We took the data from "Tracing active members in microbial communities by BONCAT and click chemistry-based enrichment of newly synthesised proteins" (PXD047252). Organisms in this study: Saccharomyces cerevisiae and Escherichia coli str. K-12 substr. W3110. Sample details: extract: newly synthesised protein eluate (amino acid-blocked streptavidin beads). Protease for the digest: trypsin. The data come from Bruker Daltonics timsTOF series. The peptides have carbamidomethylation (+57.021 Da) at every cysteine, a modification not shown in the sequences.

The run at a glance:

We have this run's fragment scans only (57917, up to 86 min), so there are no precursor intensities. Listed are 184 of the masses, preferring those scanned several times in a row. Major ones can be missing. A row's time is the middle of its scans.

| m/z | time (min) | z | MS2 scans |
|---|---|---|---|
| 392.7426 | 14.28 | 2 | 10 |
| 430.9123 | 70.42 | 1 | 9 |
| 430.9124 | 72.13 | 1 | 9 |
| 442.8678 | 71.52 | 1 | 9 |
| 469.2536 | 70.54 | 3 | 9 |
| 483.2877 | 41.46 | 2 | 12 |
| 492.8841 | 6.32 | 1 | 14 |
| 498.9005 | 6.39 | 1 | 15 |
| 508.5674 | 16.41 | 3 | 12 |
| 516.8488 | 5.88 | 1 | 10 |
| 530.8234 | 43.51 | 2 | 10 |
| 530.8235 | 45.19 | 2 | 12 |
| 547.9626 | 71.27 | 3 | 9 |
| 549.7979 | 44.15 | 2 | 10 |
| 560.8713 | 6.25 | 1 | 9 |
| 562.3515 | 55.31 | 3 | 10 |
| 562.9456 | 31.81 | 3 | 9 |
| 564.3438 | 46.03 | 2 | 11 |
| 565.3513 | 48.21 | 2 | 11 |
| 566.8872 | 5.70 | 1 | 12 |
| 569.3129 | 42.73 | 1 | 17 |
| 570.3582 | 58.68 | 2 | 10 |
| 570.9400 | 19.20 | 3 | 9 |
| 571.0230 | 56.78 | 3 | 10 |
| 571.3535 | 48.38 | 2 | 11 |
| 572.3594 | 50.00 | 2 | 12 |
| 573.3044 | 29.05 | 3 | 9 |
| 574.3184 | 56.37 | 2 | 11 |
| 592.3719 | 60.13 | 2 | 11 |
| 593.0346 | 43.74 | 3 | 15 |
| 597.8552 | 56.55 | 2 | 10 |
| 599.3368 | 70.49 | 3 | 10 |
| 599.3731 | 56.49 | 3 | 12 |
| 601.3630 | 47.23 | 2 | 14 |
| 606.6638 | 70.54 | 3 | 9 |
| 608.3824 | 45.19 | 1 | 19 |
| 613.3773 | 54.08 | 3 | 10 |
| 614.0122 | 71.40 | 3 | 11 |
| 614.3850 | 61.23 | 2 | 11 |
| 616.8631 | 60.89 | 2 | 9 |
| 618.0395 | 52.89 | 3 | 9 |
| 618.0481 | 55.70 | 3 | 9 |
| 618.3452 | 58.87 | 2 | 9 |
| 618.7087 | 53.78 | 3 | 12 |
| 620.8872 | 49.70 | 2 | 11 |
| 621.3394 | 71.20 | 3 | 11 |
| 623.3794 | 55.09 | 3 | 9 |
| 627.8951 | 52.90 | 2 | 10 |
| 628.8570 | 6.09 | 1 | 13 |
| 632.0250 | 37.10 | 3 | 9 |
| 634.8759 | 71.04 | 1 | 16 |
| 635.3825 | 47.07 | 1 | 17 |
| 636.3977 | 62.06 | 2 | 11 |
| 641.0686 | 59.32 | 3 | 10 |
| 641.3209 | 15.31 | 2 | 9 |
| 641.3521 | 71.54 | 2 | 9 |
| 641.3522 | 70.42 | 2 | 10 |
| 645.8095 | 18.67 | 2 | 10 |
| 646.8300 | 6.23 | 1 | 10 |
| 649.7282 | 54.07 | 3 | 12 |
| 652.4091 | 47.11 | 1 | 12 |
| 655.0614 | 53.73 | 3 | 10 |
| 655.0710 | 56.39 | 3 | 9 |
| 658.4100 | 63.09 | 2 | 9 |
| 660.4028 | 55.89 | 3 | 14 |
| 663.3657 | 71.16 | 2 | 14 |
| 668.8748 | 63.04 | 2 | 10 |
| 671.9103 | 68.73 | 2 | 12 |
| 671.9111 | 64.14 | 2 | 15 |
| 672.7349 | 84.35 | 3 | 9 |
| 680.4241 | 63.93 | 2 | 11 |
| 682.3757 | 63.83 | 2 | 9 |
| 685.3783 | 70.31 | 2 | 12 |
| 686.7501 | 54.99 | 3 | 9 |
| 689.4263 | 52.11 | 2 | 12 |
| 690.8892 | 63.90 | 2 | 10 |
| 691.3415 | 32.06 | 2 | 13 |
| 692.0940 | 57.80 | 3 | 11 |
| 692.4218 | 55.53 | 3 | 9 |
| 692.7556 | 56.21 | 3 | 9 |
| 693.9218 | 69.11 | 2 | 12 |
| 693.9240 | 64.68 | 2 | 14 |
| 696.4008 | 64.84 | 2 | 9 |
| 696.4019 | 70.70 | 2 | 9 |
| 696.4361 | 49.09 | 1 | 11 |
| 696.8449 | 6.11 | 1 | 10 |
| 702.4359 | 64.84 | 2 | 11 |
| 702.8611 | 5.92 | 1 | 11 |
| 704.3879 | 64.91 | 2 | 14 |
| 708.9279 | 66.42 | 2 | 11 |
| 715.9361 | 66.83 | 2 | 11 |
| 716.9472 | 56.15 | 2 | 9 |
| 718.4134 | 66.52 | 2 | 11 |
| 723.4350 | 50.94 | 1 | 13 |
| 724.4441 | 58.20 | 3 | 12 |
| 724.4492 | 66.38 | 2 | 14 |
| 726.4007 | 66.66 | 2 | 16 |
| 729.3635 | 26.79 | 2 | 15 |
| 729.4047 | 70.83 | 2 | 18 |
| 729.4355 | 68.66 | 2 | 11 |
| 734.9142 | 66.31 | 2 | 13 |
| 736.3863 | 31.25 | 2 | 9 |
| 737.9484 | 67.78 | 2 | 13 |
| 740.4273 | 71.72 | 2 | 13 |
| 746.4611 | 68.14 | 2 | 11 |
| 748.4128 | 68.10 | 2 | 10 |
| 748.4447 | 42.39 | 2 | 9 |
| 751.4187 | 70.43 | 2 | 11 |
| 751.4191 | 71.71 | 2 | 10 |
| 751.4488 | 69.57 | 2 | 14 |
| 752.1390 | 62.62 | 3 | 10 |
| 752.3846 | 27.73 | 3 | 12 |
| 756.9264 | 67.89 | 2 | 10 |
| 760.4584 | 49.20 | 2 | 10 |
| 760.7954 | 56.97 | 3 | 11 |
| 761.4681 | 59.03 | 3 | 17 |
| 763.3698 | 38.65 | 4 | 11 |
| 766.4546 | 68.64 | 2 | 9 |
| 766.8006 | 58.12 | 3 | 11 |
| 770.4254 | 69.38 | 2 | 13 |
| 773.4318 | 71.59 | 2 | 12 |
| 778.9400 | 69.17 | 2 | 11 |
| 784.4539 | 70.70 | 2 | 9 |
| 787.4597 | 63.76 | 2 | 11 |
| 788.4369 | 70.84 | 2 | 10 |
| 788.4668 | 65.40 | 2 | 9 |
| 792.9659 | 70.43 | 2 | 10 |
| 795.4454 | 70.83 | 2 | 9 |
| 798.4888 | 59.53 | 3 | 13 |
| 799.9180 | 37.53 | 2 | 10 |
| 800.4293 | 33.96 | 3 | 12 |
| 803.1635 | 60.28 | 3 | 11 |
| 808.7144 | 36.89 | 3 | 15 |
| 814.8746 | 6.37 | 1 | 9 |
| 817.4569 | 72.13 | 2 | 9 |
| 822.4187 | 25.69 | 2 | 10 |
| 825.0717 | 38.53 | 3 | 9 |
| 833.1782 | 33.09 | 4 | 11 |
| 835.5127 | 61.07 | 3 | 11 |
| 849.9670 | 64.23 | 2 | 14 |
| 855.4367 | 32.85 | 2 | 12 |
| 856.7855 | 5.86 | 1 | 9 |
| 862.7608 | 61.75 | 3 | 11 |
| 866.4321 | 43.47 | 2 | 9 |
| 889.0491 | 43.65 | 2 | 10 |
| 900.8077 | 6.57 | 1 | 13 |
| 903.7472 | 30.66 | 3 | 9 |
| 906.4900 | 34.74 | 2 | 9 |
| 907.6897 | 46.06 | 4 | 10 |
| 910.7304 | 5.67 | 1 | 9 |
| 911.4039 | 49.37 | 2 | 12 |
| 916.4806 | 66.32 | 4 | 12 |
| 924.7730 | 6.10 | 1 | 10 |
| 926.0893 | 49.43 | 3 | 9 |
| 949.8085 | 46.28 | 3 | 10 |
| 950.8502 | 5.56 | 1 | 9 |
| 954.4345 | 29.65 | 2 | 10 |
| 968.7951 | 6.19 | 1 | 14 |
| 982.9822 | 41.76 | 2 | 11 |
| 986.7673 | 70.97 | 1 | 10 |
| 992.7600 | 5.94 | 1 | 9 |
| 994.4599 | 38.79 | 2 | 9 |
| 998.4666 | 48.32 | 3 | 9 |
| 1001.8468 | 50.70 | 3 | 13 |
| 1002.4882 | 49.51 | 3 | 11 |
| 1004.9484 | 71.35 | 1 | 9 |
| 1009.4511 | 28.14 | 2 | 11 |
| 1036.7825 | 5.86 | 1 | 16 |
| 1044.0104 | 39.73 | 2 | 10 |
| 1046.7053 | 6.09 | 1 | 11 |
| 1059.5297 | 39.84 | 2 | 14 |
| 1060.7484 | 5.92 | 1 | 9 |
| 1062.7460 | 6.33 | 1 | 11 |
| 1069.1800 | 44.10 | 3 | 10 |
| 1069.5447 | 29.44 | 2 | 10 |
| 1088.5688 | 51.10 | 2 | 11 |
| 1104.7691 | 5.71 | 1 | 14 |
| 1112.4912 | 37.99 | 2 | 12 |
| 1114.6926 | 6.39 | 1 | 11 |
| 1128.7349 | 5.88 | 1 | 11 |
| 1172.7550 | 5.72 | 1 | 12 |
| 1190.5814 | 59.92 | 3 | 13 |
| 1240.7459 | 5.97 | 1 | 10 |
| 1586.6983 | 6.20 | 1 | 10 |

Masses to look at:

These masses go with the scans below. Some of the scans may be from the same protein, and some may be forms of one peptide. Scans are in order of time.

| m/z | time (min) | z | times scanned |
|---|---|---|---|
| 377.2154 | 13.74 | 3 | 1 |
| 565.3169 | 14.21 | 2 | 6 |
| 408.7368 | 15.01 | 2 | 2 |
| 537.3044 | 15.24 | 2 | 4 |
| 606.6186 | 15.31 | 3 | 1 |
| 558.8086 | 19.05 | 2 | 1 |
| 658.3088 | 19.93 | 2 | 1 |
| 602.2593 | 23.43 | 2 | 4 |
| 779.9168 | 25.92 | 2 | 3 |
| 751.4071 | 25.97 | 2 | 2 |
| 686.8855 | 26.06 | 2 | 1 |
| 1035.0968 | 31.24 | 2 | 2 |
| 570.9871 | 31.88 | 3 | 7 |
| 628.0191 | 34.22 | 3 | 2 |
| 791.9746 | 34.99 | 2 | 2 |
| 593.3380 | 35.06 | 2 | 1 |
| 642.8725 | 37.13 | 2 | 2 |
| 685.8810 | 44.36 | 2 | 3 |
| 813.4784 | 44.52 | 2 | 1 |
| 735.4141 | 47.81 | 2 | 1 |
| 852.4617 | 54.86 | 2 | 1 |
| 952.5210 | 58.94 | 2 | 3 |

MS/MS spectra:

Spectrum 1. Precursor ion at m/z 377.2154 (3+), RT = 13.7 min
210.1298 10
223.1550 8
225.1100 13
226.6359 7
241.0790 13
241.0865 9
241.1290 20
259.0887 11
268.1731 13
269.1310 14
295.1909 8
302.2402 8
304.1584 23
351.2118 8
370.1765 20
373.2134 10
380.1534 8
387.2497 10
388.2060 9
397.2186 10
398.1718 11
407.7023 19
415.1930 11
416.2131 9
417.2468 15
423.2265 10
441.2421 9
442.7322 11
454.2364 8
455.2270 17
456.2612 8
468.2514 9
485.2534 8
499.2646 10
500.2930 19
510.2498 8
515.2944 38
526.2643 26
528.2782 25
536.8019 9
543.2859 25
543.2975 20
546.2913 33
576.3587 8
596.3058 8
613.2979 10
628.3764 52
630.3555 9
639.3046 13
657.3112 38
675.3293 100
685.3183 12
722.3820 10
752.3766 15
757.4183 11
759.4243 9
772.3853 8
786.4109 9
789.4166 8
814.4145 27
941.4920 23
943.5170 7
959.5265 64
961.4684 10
Labelled peaks:
304.1584  y2 +ER
417.2468  y3 +I
546.2913  y4 +E
675.3293  y5 +E
416.2131  y6²⁺ +R
959.5265  y7 +K
536.8019  y8²⁺ +I
528.2782  y4-H2O
657.3112  y5-H2O
814.4145  y6-NH3
407.7023  y6-NH3²⁺
415.1930  REE internal
543.2859  KREE internal
Possible peptides:
* GIKREEIER (confidence 99%)

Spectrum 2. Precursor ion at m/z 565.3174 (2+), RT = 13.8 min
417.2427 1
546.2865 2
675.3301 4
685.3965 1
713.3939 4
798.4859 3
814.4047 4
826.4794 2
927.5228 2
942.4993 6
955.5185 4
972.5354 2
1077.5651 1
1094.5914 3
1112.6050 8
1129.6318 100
The same neutral mass as scan 1, in a different charge state and at about the same time. Recurring here: scan 1's y3, y4 and y5.
Labelled peaks:
417.2427  y3 +IER
546.2865  y4 +E
675.3301  y5 +E
713.3939  b6
826.4794  b7 +I
955.5185  b8 +E
814.4047  y6-NH3
942.4993  y7-NH3
685.3965  a6
798.4859  a7
927.5228  a8
1129.6318  prec
Possible peptides:
* GIKREEIER (confidence 99%)

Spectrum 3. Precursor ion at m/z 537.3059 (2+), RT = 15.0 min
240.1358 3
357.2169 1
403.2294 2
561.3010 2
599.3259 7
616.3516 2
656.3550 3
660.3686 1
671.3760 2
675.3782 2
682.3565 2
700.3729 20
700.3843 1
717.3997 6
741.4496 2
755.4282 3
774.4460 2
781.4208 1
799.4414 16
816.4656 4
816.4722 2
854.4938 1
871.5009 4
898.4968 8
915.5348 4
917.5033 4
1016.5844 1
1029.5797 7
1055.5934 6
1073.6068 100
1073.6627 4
Labelled peaks:
403.2294  y3 +VER
616.3516  y5 +GR
717.3997  y6 +T
816.4656  y7 +V
915.5348  y8 +V
1016.5844  y9 +T
357.2169  b4
671.3760  b7 +TGR
599.3259  y5-NH3
700.3729  y6-NH3
799.4414  y7-NH3
240.1358  b3-H2O
1073.6068  prec
Possible peptides:
* GTVVTGRVER (confidence 99%)

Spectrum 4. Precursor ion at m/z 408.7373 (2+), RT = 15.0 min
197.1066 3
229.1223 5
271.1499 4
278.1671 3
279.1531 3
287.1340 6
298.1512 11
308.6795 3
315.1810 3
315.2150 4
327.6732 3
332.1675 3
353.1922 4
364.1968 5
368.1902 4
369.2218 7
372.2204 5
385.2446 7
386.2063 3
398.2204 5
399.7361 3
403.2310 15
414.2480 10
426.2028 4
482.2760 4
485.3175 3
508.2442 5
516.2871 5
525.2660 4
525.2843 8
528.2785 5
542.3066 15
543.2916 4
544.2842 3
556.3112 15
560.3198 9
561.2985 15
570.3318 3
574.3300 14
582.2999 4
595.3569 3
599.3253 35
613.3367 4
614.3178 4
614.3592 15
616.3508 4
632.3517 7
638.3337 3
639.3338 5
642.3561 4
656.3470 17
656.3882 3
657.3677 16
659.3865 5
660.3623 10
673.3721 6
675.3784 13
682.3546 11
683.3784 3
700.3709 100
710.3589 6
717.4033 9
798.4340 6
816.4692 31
Relative to scan 3, this peptide measures about 257.14 Da lighter. Recurring here: scan 3's y3, y5 and y6. Shifted by that mass: that scan's b7 to 414.2480 (b4 here).
Labelled peaks:
403.2310  y3 +VER
616.3508  y5 +GR
308.6795  y5²⁺
717.4033  y6 +T
414.2480  b4
642.3561  b6 +VE
287.1340  y2-NH3
386.2063  y3-NH3
542.3066  y4-NH3
599.3253  y5-NH3
700.3709  y6-NH3
614.3592  a6
399.7361  prec-H2O²⁺
816.4692  prec
Possible peptides:
* VTGRVER (confidence 90%)

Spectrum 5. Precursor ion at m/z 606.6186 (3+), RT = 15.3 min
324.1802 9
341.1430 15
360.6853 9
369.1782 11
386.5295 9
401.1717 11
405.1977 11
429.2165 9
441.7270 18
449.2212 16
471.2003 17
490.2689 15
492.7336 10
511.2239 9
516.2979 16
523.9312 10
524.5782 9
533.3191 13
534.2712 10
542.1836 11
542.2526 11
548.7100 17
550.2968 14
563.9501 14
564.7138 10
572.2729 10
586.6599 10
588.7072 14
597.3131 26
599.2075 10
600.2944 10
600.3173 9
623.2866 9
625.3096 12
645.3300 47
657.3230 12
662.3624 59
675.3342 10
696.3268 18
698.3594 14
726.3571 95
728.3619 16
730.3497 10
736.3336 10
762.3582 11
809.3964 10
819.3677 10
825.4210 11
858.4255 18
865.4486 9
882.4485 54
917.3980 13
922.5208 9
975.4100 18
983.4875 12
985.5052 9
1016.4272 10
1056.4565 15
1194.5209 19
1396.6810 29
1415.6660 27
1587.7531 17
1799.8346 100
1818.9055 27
Labelled peaks:
597.3131  y4
726.3571  y5 +E
825.4210  y6 +V
882.4485  y7 +G
441.7270  y7²⁺
983.4875  y8 +T
572.2729  y9²⁺ +C
730.3497  y12²⁺ +KST
1587.7531  y13 +Q
675.3342  b6
533.3191  y4-CH4SO
662.3624  y5-CH4SO
341.1430  b3-H2O
657.3230  b6-H2O
975.4100  b9-H2O
Possible peptides:
* ETQKSTCTGVEM(+15.99)FRK (confidence 99%)

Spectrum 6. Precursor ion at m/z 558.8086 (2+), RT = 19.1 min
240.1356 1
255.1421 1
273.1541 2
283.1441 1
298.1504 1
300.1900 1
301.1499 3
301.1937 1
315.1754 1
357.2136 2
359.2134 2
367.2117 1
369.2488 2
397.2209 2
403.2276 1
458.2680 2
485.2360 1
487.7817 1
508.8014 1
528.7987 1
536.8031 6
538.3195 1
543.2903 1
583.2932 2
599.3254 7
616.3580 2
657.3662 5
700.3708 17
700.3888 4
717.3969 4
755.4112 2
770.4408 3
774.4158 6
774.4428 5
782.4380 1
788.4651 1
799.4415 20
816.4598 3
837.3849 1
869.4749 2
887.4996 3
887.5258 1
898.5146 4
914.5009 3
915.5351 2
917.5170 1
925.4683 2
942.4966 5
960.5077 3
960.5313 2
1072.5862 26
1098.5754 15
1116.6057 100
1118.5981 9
Compared with scan 3, the neutral mass is about 43.01 Da heavier. The peaks in common include that scan's y3, y5, y6, y7 and y8.
Labelled peaks:
403.2276  y3 +VER
616.3580  y5 +GR
717.3969  y6 +T
816.4598  y7 +V
915.5351  y8 +V
458.2680  y8²⁺
301.1499  b3 +(+43.01)-GTV
942.4966  b9
599.3254  y5-NH3
700.3708  y6-NH3
799.4415  y7-NH3
898.5146  y8-NH3
925.4683  b9-NH3
273.1541  a3
914.5009  a9
1116.6057  prec
300.1900  TVV internal
315.1754  TGR internal
357.2136  VVTG internal
Possible peptides:
* (+43.01)-GTVVTGRVER (confidence 85%)

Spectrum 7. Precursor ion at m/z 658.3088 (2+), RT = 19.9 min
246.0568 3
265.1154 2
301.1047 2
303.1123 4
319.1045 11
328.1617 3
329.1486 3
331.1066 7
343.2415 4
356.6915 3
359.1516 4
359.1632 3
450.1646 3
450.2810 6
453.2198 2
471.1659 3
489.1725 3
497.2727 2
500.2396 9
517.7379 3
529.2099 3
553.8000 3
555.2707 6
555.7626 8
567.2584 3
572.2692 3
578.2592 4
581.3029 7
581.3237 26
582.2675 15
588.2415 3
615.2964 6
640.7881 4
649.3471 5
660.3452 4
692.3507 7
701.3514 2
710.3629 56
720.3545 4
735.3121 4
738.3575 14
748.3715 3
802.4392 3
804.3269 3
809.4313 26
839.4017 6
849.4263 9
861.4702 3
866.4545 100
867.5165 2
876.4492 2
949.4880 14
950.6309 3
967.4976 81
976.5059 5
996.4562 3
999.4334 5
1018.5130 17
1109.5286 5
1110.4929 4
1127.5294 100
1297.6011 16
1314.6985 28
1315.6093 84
Labelled peaks:
450.2810  y3 +FRK
581.3237  y4 +M
710.3629  y5 +E
809.4313  y6 +V
866.4545  y7 +G
967.4976  y8 +T
1127.5294  y9 +C
450.1646  b4
692.3507  y5-H2O
849.4263  y7-NH3
949.4880  y8-H2O
1109.5286  y9-H2O
1110.4929  y9-NH3
331.1066  b3-H2O
489.1725  b5-H2O
588.2415  b6-H2O
1315.6093  prec
319.1045  CTG internal
Possible peptides:
* STCTGVEMFRK (confidence 99%)

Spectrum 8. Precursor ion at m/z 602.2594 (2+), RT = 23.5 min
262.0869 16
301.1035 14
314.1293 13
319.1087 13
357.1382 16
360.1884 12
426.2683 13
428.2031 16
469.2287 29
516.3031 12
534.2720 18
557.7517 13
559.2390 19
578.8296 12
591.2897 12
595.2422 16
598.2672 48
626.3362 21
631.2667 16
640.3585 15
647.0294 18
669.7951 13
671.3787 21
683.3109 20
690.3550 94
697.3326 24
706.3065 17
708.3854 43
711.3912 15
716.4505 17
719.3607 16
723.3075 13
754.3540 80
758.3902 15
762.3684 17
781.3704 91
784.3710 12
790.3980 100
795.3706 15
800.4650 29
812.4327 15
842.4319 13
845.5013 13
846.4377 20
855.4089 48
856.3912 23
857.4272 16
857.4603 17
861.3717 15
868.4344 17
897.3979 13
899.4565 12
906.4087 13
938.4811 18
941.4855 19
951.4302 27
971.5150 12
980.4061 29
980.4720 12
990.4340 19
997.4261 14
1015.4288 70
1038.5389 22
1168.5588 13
Relative to scan 7, the neutral mass is about 112.10 Da lighter. Moved by the same mass: that scan's y4 to 469.2287 (y3 here), y5 to 598.2672 (y4 here), y6 to 697.3326 (y5 here), y7 to 754.3540 (y6 here), y8 to 855.4089 (y7 here).
Labelled peaks:
469.2287  y3 +M(+15.99)FR
598.2672  y4 +E
697.3326  y5 +V
754.3540  y6 +G
855.4089  y7 +T
428.2031  y7²⁺
1015.4288  y8 +C
690.3550  y6-CH4SO
951.4302  y8-CH4SO
997.4261  y8-H2O
319.1087  CTG internal
Possible peptides:
* STCTGVEM(+15.99)FR (confidence 99%)

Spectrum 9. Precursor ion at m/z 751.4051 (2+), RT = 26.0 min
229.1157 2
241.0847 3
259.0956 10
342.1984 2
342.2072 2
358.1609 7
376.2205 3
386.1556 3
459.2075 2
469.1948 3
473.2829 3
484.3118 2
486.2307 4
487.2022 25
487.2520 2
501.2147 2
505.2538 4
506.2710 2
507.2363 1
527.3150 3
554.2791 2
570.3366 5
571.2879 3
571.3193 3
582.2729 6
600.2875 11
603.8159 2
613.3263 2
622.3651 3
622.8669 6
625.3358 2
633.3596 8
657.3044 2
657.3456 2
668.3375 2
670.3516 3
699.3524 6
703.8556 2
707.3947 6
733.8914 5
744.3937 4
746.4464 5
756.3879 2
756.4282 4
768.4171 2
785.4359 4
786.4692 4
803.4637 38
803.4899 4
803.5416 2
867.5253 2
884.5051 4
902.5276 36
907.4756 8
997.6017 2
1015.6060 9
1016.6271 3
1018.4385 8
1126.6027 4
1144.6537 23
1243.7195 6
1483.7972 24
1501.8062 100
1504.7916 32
Labelled peaks:
376.2205  y3 +TQK
505.2538  y4 +E
633.3596  y5 +K
746.4464  y6 +I
803.4637  y7 +G
902.5276  y8 +V
1015.6060  y9 +I
1144.6537  y10 +E
1243.7195  y11 +V
622.3651  y11²⁺
259.0956  b2 +EE
358.1609  b3 +V
487.2022  b4 +E
600.2875  b5 +I
699.3524  b6 +V
756.3879  b7 +G
1126.6027  b10 +IKE
487.2520  y4-H2O
785.4359  y7-H2O
884.5051  y8-H2O
997.6017  y9-H2O
241.0847  b2-H2O
469.1948  b4-H2O
582.2729  b5-H2O
459.2075  a4
1501.8062  prec
Possible peptides:
* EEVEIVGIKETQK (confidence 99%)

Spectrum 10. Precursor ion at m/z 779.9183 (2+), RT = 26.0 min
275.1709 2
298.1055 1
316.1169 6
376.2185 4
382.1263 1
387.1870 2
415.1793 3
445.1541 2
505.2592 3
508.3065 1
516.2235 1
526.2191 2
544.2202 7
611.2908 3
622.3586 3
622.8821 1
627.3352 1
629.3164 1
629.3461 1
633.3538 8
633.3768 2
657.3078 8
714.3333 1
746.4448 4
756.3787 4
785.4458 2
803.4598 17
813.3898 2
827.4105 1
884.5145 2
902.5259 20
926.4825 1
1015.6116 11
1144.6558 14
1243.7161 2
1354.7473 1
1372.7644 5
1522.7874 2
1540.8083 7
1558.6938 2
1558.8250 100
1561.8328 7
Compared with scan 9, this peptide measures about 57.03 Da heavier. Shared peaks include scan 9's y5, y6, y7, y8, y9, y10, y11 and y11²⁺. Shifted by that mass: scan 9's b2 to 316.1169 (b3 here), b3 to 415.1793 (b4 here), b4 to 544.2202 (b5 here), b5 to 657.3078 (b6 here), b6 to 756.3787 (b7 here).
Labelled peaks:
275.1709  y2 +QK
376.2185  y3 +T
505.2592  y4 +E
633.3538  y5 +K
746.4448  y6 +I
803.4598  y7 +G
902.5259  y8 +V
1015.6116  y9 +I
508.3065  y9²⁺
1144.6558  y10 +E
1243.7161  y11 +V
622.3586  y11²⁺
1372.7644  y12 +E
316.1169  b3 +GEE
415.1793  b4 +V
544.2202  b5 +E
657.3078  b6 +I
756.3787  b7 +V
813.3898  b8 +G
926.4825  b9 +I
785.4458  y7-H2O
884.5145  y8-H2O
1354.7473  y12-H2O
298.1055  b3-H2O
526.2191  b5-H2O
387.1870  a4
629.3164  a6
1558.8250  prec
Possible peptides:
* GEEVEIVGIKETQK (confidence 99%)

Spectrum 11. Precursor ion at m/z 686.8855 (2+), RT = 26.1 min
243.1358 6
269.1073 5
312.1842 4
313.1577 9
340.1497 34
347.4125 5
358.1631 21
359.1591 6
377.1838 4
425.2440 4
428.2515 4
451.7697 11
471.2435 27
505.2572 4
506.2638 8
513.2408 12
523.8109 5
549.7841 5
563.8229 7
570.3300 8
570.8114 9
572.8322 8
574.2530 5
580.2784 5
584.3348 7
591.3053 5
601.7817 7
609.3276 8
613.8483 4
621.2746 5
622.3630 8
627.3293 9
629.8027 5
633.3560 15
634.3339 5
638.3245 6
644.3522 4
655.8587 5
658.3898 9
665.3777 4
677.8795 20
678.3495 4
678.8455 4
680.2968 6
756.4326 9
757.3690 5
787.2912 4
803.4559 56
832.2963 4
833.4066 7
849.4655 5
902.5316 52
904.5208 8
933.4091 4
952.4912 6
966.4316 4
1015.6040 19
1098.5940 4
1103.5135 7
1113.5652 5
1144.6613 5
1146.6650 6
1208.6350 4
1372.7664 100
Relative to scan 9, this peptide measures about 129.04 Da lighter. Recurring here: scan 9's y4, y5, y7, y8, y9, y10 and y11²⁺. Shifted by that mass: that scan's b4 to 358.1631 (b3 here), b5 to 471.2435 (b4 here).
Labelled peaks:
505.2572  y4
633.3560  y5 +K
803.4559  y7 +GI
902.5316  y8 +V
451.7697  y8²⁺
1015.6040  y9 +I
1144.6613  y10 +E
572.8322  y10²⁺
622.3630  y11²⁺ +V
358.1631  b3 +EVE
471.2435  b4 +I
627.3293  b6 +VG
1098.5940  b10
563.8229  y10-H2O²⁺
613.8483  y11-NH3²⁺
340.1497  b3-H2O
609.3276  b6-H2O
1208.6350  b11-H2O
677.8795  prec-H2O²⁺
1372.7664  prec
428.2515  GIKE internal
Possible peptides:
* EVEIVGIKETQK (confidence 99%)

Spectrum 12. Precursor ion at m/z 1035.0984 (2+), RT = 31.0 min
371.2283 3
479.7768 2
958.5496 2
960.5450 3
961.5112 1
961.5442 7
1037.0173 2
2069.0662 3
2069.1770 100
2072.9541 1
Labelled peaks:
2069.1770  prec
Possible peptides:
* GIIKVGEEVEIVGIKETQK (confidence 60%)

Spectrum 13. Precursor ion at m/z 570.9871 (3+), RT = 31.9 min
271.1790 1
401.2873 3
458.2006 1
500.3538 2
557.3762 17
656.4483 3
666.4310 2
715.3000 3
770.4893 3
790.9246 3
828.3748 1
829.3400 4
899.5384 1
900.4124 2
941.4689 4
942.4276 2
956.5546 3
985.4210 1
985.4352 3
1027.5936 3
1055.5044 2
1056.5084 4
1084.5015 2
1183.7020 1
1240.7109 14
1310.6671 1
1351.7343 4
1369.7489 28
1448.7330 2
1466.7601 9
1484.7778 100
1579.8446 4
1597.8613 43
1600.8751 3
Labelled peaks:
401.2873  y3 +LLR
500.3538  y4 +V
557.3762  y5 +G
656.4483  y6 +V
770.4893  y7 +N
899.5384  y8 +E
956.5546  y9 +G
1027.5936  y10 +A
1183.7020  y11 +R
1240.7109  y12 +G
1369.7489  y13 +E
1484.7778  y14 +D
1597.8613  y15 +L
941.4689  b9
1055.5044  b10 +N
1310.6671  b13 +VGV
271.1790  y2-NH3
1351.7343  y13-H2O
1466.7601  y14-H2O
1579.8446  y15-H2O
790.9246  y15-NH3²⁺
458.2006  DEGR internal
Possible peptides:
* LLDEGRAGENVGVLLR (confidence 99%)

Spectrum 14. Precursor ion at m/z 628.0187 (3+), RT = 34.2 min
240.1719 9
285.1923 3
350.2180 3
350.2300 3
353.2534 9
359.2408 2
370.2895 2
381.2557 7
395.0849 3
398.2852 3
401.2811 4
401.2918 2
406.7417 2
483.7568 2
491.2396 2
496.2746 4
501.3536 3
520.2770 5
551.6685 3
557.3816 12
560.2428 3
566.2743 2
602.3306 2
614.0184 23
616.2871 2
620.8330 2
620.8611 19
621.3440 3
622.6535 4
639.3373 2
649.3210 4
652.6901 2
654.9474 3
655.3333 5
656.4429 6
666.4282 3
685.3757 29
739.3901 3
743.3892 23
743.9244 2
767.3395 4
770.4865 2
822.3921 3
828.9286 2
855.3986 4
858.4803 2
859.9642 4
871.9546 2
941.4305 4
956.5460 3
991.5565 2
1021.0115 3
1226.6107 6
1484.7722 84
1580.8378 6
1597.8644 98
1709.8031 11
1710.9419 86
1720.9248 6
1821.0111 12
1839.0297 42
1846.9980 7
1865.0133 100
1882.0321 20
Labelled peaks:
401.2918  y3 +LLR
557.3816  y5 +GV
656.4429  y6 +V
770.4865  y7 +N
956.5460  y9 +GE
620.8611  y12²⁺ +GRA
685.3757  y13²⁺ +E
1484.7722  y14 +D
1597.8644  y15 +L
1710.9419  y16 +L
285.1923  b2 +(+43.01)-KL
1226.6107  b11
1580.8378  y15-NH3
381.2557  b3-NH3
496.2746  b4-NH3
483.7568  b9-NH3²⁺
Possible peptides:
* (+43.01)-KLLDEGRAGENVGVLLR (confidence 45%)
* K(+43.01)LLDEGRAGENVGVLLR (confidence 40%)
These differ only in where the modification sits.

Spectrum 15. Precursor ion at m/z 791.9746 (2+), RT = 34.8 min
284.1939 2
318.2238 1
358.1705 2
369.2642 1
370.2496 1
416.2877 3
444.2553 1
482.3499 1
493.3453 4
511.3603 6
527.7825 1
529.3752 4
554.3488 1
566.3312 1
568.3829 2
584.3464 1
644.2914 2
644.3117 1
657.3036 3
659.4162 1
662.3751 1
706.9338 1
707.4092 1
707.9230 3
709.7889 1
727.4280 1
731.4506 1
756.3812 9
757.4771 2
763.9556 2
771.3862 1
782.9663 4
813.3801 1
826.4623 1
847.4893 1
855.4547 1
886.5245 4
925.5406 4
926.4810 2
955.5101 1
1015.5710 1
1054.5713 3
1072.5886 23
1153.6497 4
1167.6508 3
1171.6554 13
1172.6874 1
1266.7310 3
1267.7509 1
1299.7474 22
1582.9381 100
Labelled peaks:
416.2877  y4
529.3752  y5 +I
757.4771  y7 +VE
886.5245  y8 +E
1015.5710  y9 +E
1072.5886  y10 +G
1171.6554  y11 +V
1299.7474  y12 +K
706.9338  y13²⁺ +I
284.1939  b3 +GII
511.3603  b5 +KV
568.3829  b6 +G
826.4623  b8 +EE
925.5406  b9 +V
1054.5713  b10 +E
527.7825  b10²⁺
1167.6508  b11 +I
1266.7310  b12 +V
662.3751  b13²⁺ +G
1153.6497  y11-H2O
493.3453  b5-H2O
782.9663  prec-H2O²⁺
1582.9381  prec
Possible peptides:
* GIIKVGEEVEIVGIK (confidence 99%)

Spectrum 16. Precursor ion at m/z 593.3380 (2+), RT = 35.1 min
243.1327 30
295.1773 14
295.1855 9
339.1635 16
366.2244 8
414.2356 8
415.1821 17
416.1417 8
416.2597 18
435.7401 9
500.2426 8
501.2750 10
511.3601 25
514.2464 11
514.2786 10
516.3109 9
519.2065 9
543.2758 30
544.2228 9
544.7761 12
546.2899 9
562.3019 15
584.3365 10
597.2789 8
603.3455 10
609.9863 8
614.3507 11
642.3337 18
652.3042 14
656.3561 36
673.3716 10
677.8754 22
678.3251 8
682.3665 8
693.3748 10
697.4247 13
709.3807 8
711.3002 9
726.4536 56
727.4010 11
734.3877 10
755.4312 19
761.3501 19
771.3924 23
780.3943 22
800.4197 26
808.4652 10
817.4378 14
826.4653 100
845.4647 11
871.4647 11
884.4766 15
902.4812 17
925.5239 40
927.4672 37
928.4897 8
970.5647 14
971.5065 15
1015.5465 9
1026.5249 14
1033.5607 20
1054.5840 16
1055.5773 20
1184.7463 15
Compared with scan 15, this peptide measures about 397.27 Da lighter. Recurring here: that scan's b5, b8 and b10. Shifted by that mass: that scan's y12 to 902.4812 (y8 here).
Labelled peaks:
902.4812  y8
511.3601  b5
697.4247  b7 +GE
826.4653  b8 +E
1054.5840  b10 +VE
243.1327  y2-H2O
884.4766  y8-H2O
584.3365  prec-H2O²⁺
414.2356  KVGE internal
415.1821  VGEE internal
Possible peptides:
* GIIKVGEEVEI (confidence 99%)

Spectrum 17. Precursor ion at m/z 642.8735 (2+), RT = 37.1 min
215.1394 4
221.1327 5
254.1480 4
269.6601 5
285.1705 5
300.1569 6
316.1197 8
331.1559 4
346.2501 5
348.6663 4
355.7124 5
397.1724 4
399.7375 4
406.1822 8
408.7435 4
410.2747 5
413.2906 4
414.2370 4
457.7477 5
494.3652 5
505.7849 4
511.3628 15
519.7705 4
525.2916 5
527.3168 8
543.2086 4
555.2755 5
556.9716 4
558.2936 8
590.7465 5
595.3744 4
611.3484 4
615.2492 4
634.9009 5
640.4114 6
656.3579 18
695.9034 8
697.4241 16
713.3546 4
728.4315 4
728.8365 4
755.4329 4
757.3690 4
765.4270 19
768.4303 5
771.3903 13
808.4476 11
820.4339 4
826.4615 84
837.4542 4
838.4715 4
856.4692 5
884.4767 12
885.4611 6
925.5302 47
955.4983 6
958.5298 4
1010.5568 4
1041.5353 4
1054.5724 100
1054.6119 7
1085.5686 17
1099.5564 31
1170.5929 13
Relative to scan 16, the neutral mass is about 99.07 Da heavier. The peaks in common include scan 16's b5, b7, b8 and b10.
Labelled peaks:
511.3628  b5
697.4241  b7 +GE
826.4615  b8 +E
925.5302  b9 +V
1054.5724  b10 +E
808.4476  b8-H2O
Possible peptides:
* GIIKVGEEVEIV (confidence 65%)

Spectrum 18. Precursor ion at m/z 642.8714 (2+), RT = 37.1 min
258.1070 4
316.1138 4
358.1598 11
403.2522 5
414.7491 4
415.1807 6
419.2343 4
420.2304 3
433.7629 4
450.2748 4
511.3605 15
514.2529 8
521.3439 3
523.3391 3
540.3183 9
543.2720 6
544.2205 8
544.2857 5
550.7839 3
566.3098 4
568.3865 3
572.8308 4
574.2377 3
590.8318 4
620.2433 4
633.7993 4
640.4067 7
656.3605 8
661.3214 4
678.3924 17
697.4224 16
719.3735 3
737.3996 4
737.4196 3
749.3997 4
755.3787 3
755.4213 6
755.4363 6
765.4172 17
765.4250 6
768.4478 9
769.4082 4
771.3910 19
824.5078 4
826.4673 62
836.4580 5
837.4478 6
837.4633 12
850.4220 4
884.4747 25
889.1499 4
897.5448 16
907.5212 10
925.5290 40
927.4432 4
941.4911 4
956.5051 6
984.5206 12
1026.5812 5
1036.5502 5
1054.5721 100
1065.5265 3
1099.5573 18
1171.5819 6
Against scan 16, the neutral mass is about 99.07 Da heavier. Recurring here: scan 16's b5, b7, b8 and b10.
Labelled peaks:
511.3605  b5
568.3865  b6 +G
697.4224  b7 +E
826.4673  b8 +E
925.5290  b9 +V
1054.5721  b10 +E
984.5206  y9-NH3
907.5212  b9-H2O
1036.5502  b10-H2O
897.5448  a9
1026.5812  a10
316.1138  GEE internal
358.1598  EEV internal
415.1807  VGEE internal
Possible peptides:
* GIIKVGEEVEIV (confidence 99%)

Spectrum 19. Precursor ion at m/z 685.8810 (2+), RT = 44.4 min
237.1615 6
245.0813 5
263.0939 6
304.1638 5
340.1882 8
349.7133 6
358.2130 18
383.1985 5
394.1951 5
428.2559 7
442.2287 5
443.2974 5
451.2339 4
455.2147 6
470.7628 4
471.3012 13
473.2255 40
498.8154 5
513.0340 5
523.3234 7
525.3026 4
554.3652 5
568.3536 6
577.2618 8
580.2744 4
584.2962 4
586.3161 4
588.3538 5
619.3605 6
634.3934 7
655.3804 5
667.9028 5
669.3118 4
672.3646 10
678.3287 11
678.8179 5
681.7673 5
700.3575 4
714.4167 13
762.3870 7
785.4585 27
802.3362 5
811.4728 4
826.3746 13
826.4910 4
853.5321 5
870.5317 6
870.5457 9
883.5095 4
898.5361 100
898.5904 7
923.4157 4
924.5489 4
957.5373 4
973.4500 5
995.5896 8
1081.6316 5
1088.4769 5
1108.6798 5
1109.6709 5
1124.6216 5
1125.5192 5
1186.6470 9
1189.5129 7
Labelled peaks:
473.2255  y4
586.3161  y5 +L
1186.6470  y10
428.2559  b4
525.3026  b5 +P
672.3646  b6 +F
785.4585  b7 +L
898.5361  b8 +L
995.5896  b9 +P
1108.6798  b10 +I
619.3605  b11²⁺ +E
245.0813  y2-H2O
455.2147  y4-H2O
870.5457  a8
340.1882  PIE internal
358.2130  PFL internal
471.3012  PFLL internal
568.3536  PFLLP internal
Possible peptides:
* AIDKPFLLPIED (confidence 99%)

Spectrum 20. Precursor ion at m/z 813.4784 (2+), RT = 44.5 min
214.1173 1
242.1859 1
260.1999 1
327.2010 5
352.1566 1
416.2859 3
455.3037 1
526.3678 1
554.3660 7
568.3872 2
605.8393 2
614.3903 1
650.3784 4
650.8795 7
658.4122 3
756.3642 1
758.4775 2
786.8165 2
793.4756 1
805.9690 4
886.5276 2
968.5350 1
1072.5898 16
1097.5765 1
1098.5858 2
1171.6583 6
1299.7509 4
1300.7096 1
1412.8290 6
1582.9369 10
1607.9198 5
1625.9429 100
Against scan 15, this peptide measures about 43.01 Da heavier. The peaks in common include scan 15's y4, y8, y10, y11 and y12. Moved by the same mass: scan 15's b3 to 327.2010, b5 to 554.3660, b9 to 968.5350, b10 to 1097.5765.
Labelled peaks:
260.1999  y2 +IK
416.2859  y4 +VG
658.4122  y6 +EI
886.5276  y8 +EV
1072.5898  y10 +GE
1171.6583  y11 +V
1299.7509  y12 +K
650.3784  y12²⁺
1412.8290  y13 +I
214.1173  b2 +(+43.01)-GI
327.2010  b3 +I
455.3037  b4 +K
554.3660  b5 +V
968.5350  b9
1097.5765  b10 +E
605.8393  b11²⁺ +I
242.1859  y2-H2O
526.3678  a5
1625.9429  prec
Possible peptides:
* (+43.01)-GIIKVGEEVEIVGIK (confidence 85%)

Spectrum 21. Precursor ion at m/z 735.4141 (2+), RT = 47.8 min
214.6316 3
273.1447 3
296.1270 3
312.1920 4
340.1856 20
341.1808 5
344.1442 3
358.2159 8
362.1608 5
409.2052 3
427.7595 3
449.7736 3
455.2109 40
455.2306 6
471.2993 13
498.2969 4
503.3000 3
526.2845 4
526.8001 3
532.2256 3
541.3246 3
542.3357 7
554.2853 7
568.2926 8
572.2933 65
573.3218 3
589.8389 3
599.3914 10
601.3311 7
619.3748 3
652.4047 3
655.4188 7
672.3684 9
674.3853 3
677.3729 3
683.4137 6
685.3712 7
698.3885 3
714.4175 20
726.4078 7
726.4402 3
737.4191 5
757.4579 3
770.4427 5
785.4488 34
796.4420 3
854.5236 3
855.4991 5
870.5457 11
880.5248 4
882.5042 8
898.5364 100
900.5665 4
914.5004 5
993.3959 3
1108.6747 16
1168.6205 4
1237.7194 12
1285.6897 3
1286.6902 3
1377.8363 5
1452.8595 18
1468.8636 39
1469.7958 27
Against scan 19, the neutral mass is about 99.07 Da heavier. The peaks in common include scan 19's b6, b7, b8, b10 and b11²⁺. Moved by the same mass: scan 19's y4 to 572.2933 (y5 here), y5 to 685.3712 (y6 here), y10 to 1285.6897 (y11 here).
Labelled peaks:
362.1608  y3 +EDV
572.2933  y5 +PI
685.3712  y6 +L
1285.6897  y11
672.3684  b6
785.4488  b7 +L
898.5364  b8 +L
449.7736  b8²⁺
498.2969  b9²⁺ +P
1108.6747  b10 +I
1237.7194  b11 +E
619.3748  b11²⁺
344.1442  y3-H2O
554.2853  y5-H2O
880.5248  b8-H2O
757.4579  a7
870.5457  a8
726.4078  prec-H2O²⁺
340.1856  PIE internal
341.1808  DKP internal
455.2109  PIED internal
1286.6902  y11 iso1
Possible peptides:
* AIDKPFLLPIEDV (confidence 99%)

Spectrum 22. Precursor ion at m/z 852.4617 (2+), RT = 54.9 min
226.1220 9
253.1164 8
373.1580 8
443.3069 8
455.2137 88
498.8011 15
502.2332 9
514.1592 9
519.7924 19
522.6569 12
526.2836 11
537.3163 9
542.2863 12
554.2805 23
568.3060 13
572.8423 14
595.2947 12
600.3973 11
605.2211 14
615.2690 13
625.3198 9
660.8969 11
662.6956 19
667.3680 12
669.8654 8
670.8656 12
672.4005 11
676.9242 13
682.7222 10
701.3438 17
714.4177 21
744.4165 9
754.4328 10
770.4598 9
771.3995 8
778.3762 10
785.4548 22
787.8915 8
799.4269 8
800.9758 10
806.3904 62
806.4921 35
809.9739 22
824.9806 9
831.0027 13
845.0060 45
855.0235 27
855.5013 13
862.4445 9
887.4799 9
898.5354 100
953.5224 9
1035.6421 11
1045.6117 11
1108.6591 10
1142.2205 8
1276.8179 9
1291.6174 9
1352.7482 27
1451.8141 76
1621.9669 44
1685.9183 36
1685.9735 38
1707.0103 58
Compared with scan 21, the neutral mass is about 234.10 Da heavier. Shared peaks include scan 21's b7, b8 and b10. Shifted by that mass: scan 21's y5 to 806.3904 (y7 here).
Labelled peaks:
253.1164  y2 +FS
806.3904  y7
785.4548  b7
898.5354  b8 +L
1108.6591  b10 +PI
1352.7482  b12 +ED
1451.8141  b13 +V
455.2137  PIED internal
554.2805  PIEDV internal
701.3438  PIEDVF internal
Possible peptides:
* AIDKPFLLPIEDVFS (confidence 60%)

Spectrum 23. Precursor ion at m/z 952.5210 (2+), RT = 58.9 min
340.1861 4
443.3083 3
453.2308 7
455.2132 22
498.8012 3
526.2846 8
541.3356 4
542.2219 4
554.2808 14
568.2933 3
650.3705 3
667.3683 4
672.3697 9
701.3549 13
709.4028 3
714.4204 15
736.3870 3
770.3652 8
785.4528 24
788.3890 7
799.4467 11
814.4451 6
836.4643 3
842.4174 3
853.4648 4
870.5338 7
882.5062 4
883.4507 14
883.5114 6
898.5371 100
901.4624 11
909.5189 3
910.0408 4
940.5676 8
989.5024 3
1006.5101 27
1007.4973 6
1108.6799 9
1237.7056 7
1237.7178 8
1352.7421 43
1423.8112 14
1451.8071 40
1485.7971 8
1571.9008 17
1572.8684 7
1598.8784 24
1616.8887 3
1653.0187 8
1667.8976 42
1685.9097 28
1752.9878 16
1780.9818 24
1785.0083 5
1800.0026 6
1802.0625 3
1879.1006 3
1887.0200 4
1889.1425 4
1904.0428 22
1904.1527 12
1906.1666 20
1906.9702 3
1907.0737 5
Compared with scan 21, this peptide measures about 434.21 Da heavier. Recurring here: that scan's b6, b7, b8, b10 and b11. Moved by the same mass: that scan's y5 to 1006.5101 (y9 here).
Labelled peaks:
453.2308  y4
1006.5101  y9
672.3697  b6
785.4528  b7 +L
898.5371  b8 +L
1108.6799  b10 +PI
1237.7178  b11 +E
1352.7421  b12 +D
1451.8071  b13 +V
1598.8784  b14 +F
1685.9097  b15 +S
1667.8976  b15-H2O
1780.9818  b16-H2O
1423.8112  a13
1904.0428  prec
340.1861  PIE internal
455.2132  PIED internal
554.2808  PIEDV internal
Possible peptides:
* AIDKPFLLPIEDVFSIS (confidence 99%)

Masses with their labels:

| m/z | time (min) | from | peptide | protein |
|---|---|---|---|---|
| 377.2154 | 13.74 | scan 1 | GIKREEIER | tufA |
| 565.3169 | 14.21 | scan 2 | GIKREEIER | tufA |
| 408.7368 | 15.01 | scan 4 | VTGRVER | tufA (or a close relative) |
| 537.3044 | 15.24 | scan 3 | GTVVTGRVER | tufA (or a close relative) |
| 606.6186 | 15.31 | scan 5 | ETQKSTCTGVEM(+15.99)FRK | tufA |
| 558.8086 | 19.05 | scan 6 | (+43.01)-GTVVTGRVER | tufA (or a close relative) |
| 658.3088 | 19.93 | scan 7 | STCTGVEMFRK | tufA |
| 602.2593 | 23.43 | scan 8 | STCTGVEM(+15.99)FR | tufA |
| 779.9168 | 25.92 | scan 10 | GEEVEIVGIKETQK | tufA |
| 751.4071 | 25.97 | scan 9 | EEVEIVGIKETQK | tufA |
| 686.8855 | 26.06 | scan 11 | EVEIVGIKETQK | tufA |
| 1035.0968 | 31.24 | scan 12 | GIIKVGEEVEIVGIKETQK (uncertain) | tufA, if the peptide is right |
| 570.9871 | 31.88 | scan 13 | LLDEGRAGENVGVLLR | tufA |
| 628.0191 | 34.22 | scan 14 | (+43.01)-KLLDEGRAGENVGVLLR (site uncertain) | tufA |
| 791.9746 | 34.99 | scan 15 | GIIKVGEEVEIVGIK | tufA |
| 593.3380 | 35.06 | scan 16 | GIIKVGEEVEI | tufA |
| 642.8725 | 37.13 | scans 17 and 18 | GIIKVGEEVEIV | tufA |
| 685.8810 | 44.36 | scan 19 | AIDKPFLLPIED | tufA |
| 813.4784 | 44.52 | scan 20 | (+43.01)-GIIKVGEEVEIVGIK | tufA |
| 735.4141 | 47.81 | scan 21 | AIDKPFLLPIEDV | tufA |
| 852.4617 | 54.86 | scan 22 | AIDKPFLLPIEDVFS (uncertain) | tufA, if the peptide is right |
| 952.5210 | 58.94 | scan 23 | AIDKPFLLPIEDVFSIS | tufA |

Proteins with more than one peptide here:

- Scans 1, 2, 3, 4, 5, 6, 7, 8, 9, 10, 11, 13, 14, 15, 16, 18, 19, 20, 21 and 23: 17 peptides of Elongation factor Tu (tufA, P0A6N3). These scans cover residues 206-222 and 225-289 of its 394 residues. 2 of the peptides could also come from a close relative. Scans 12, 17 and 22 may belong here too.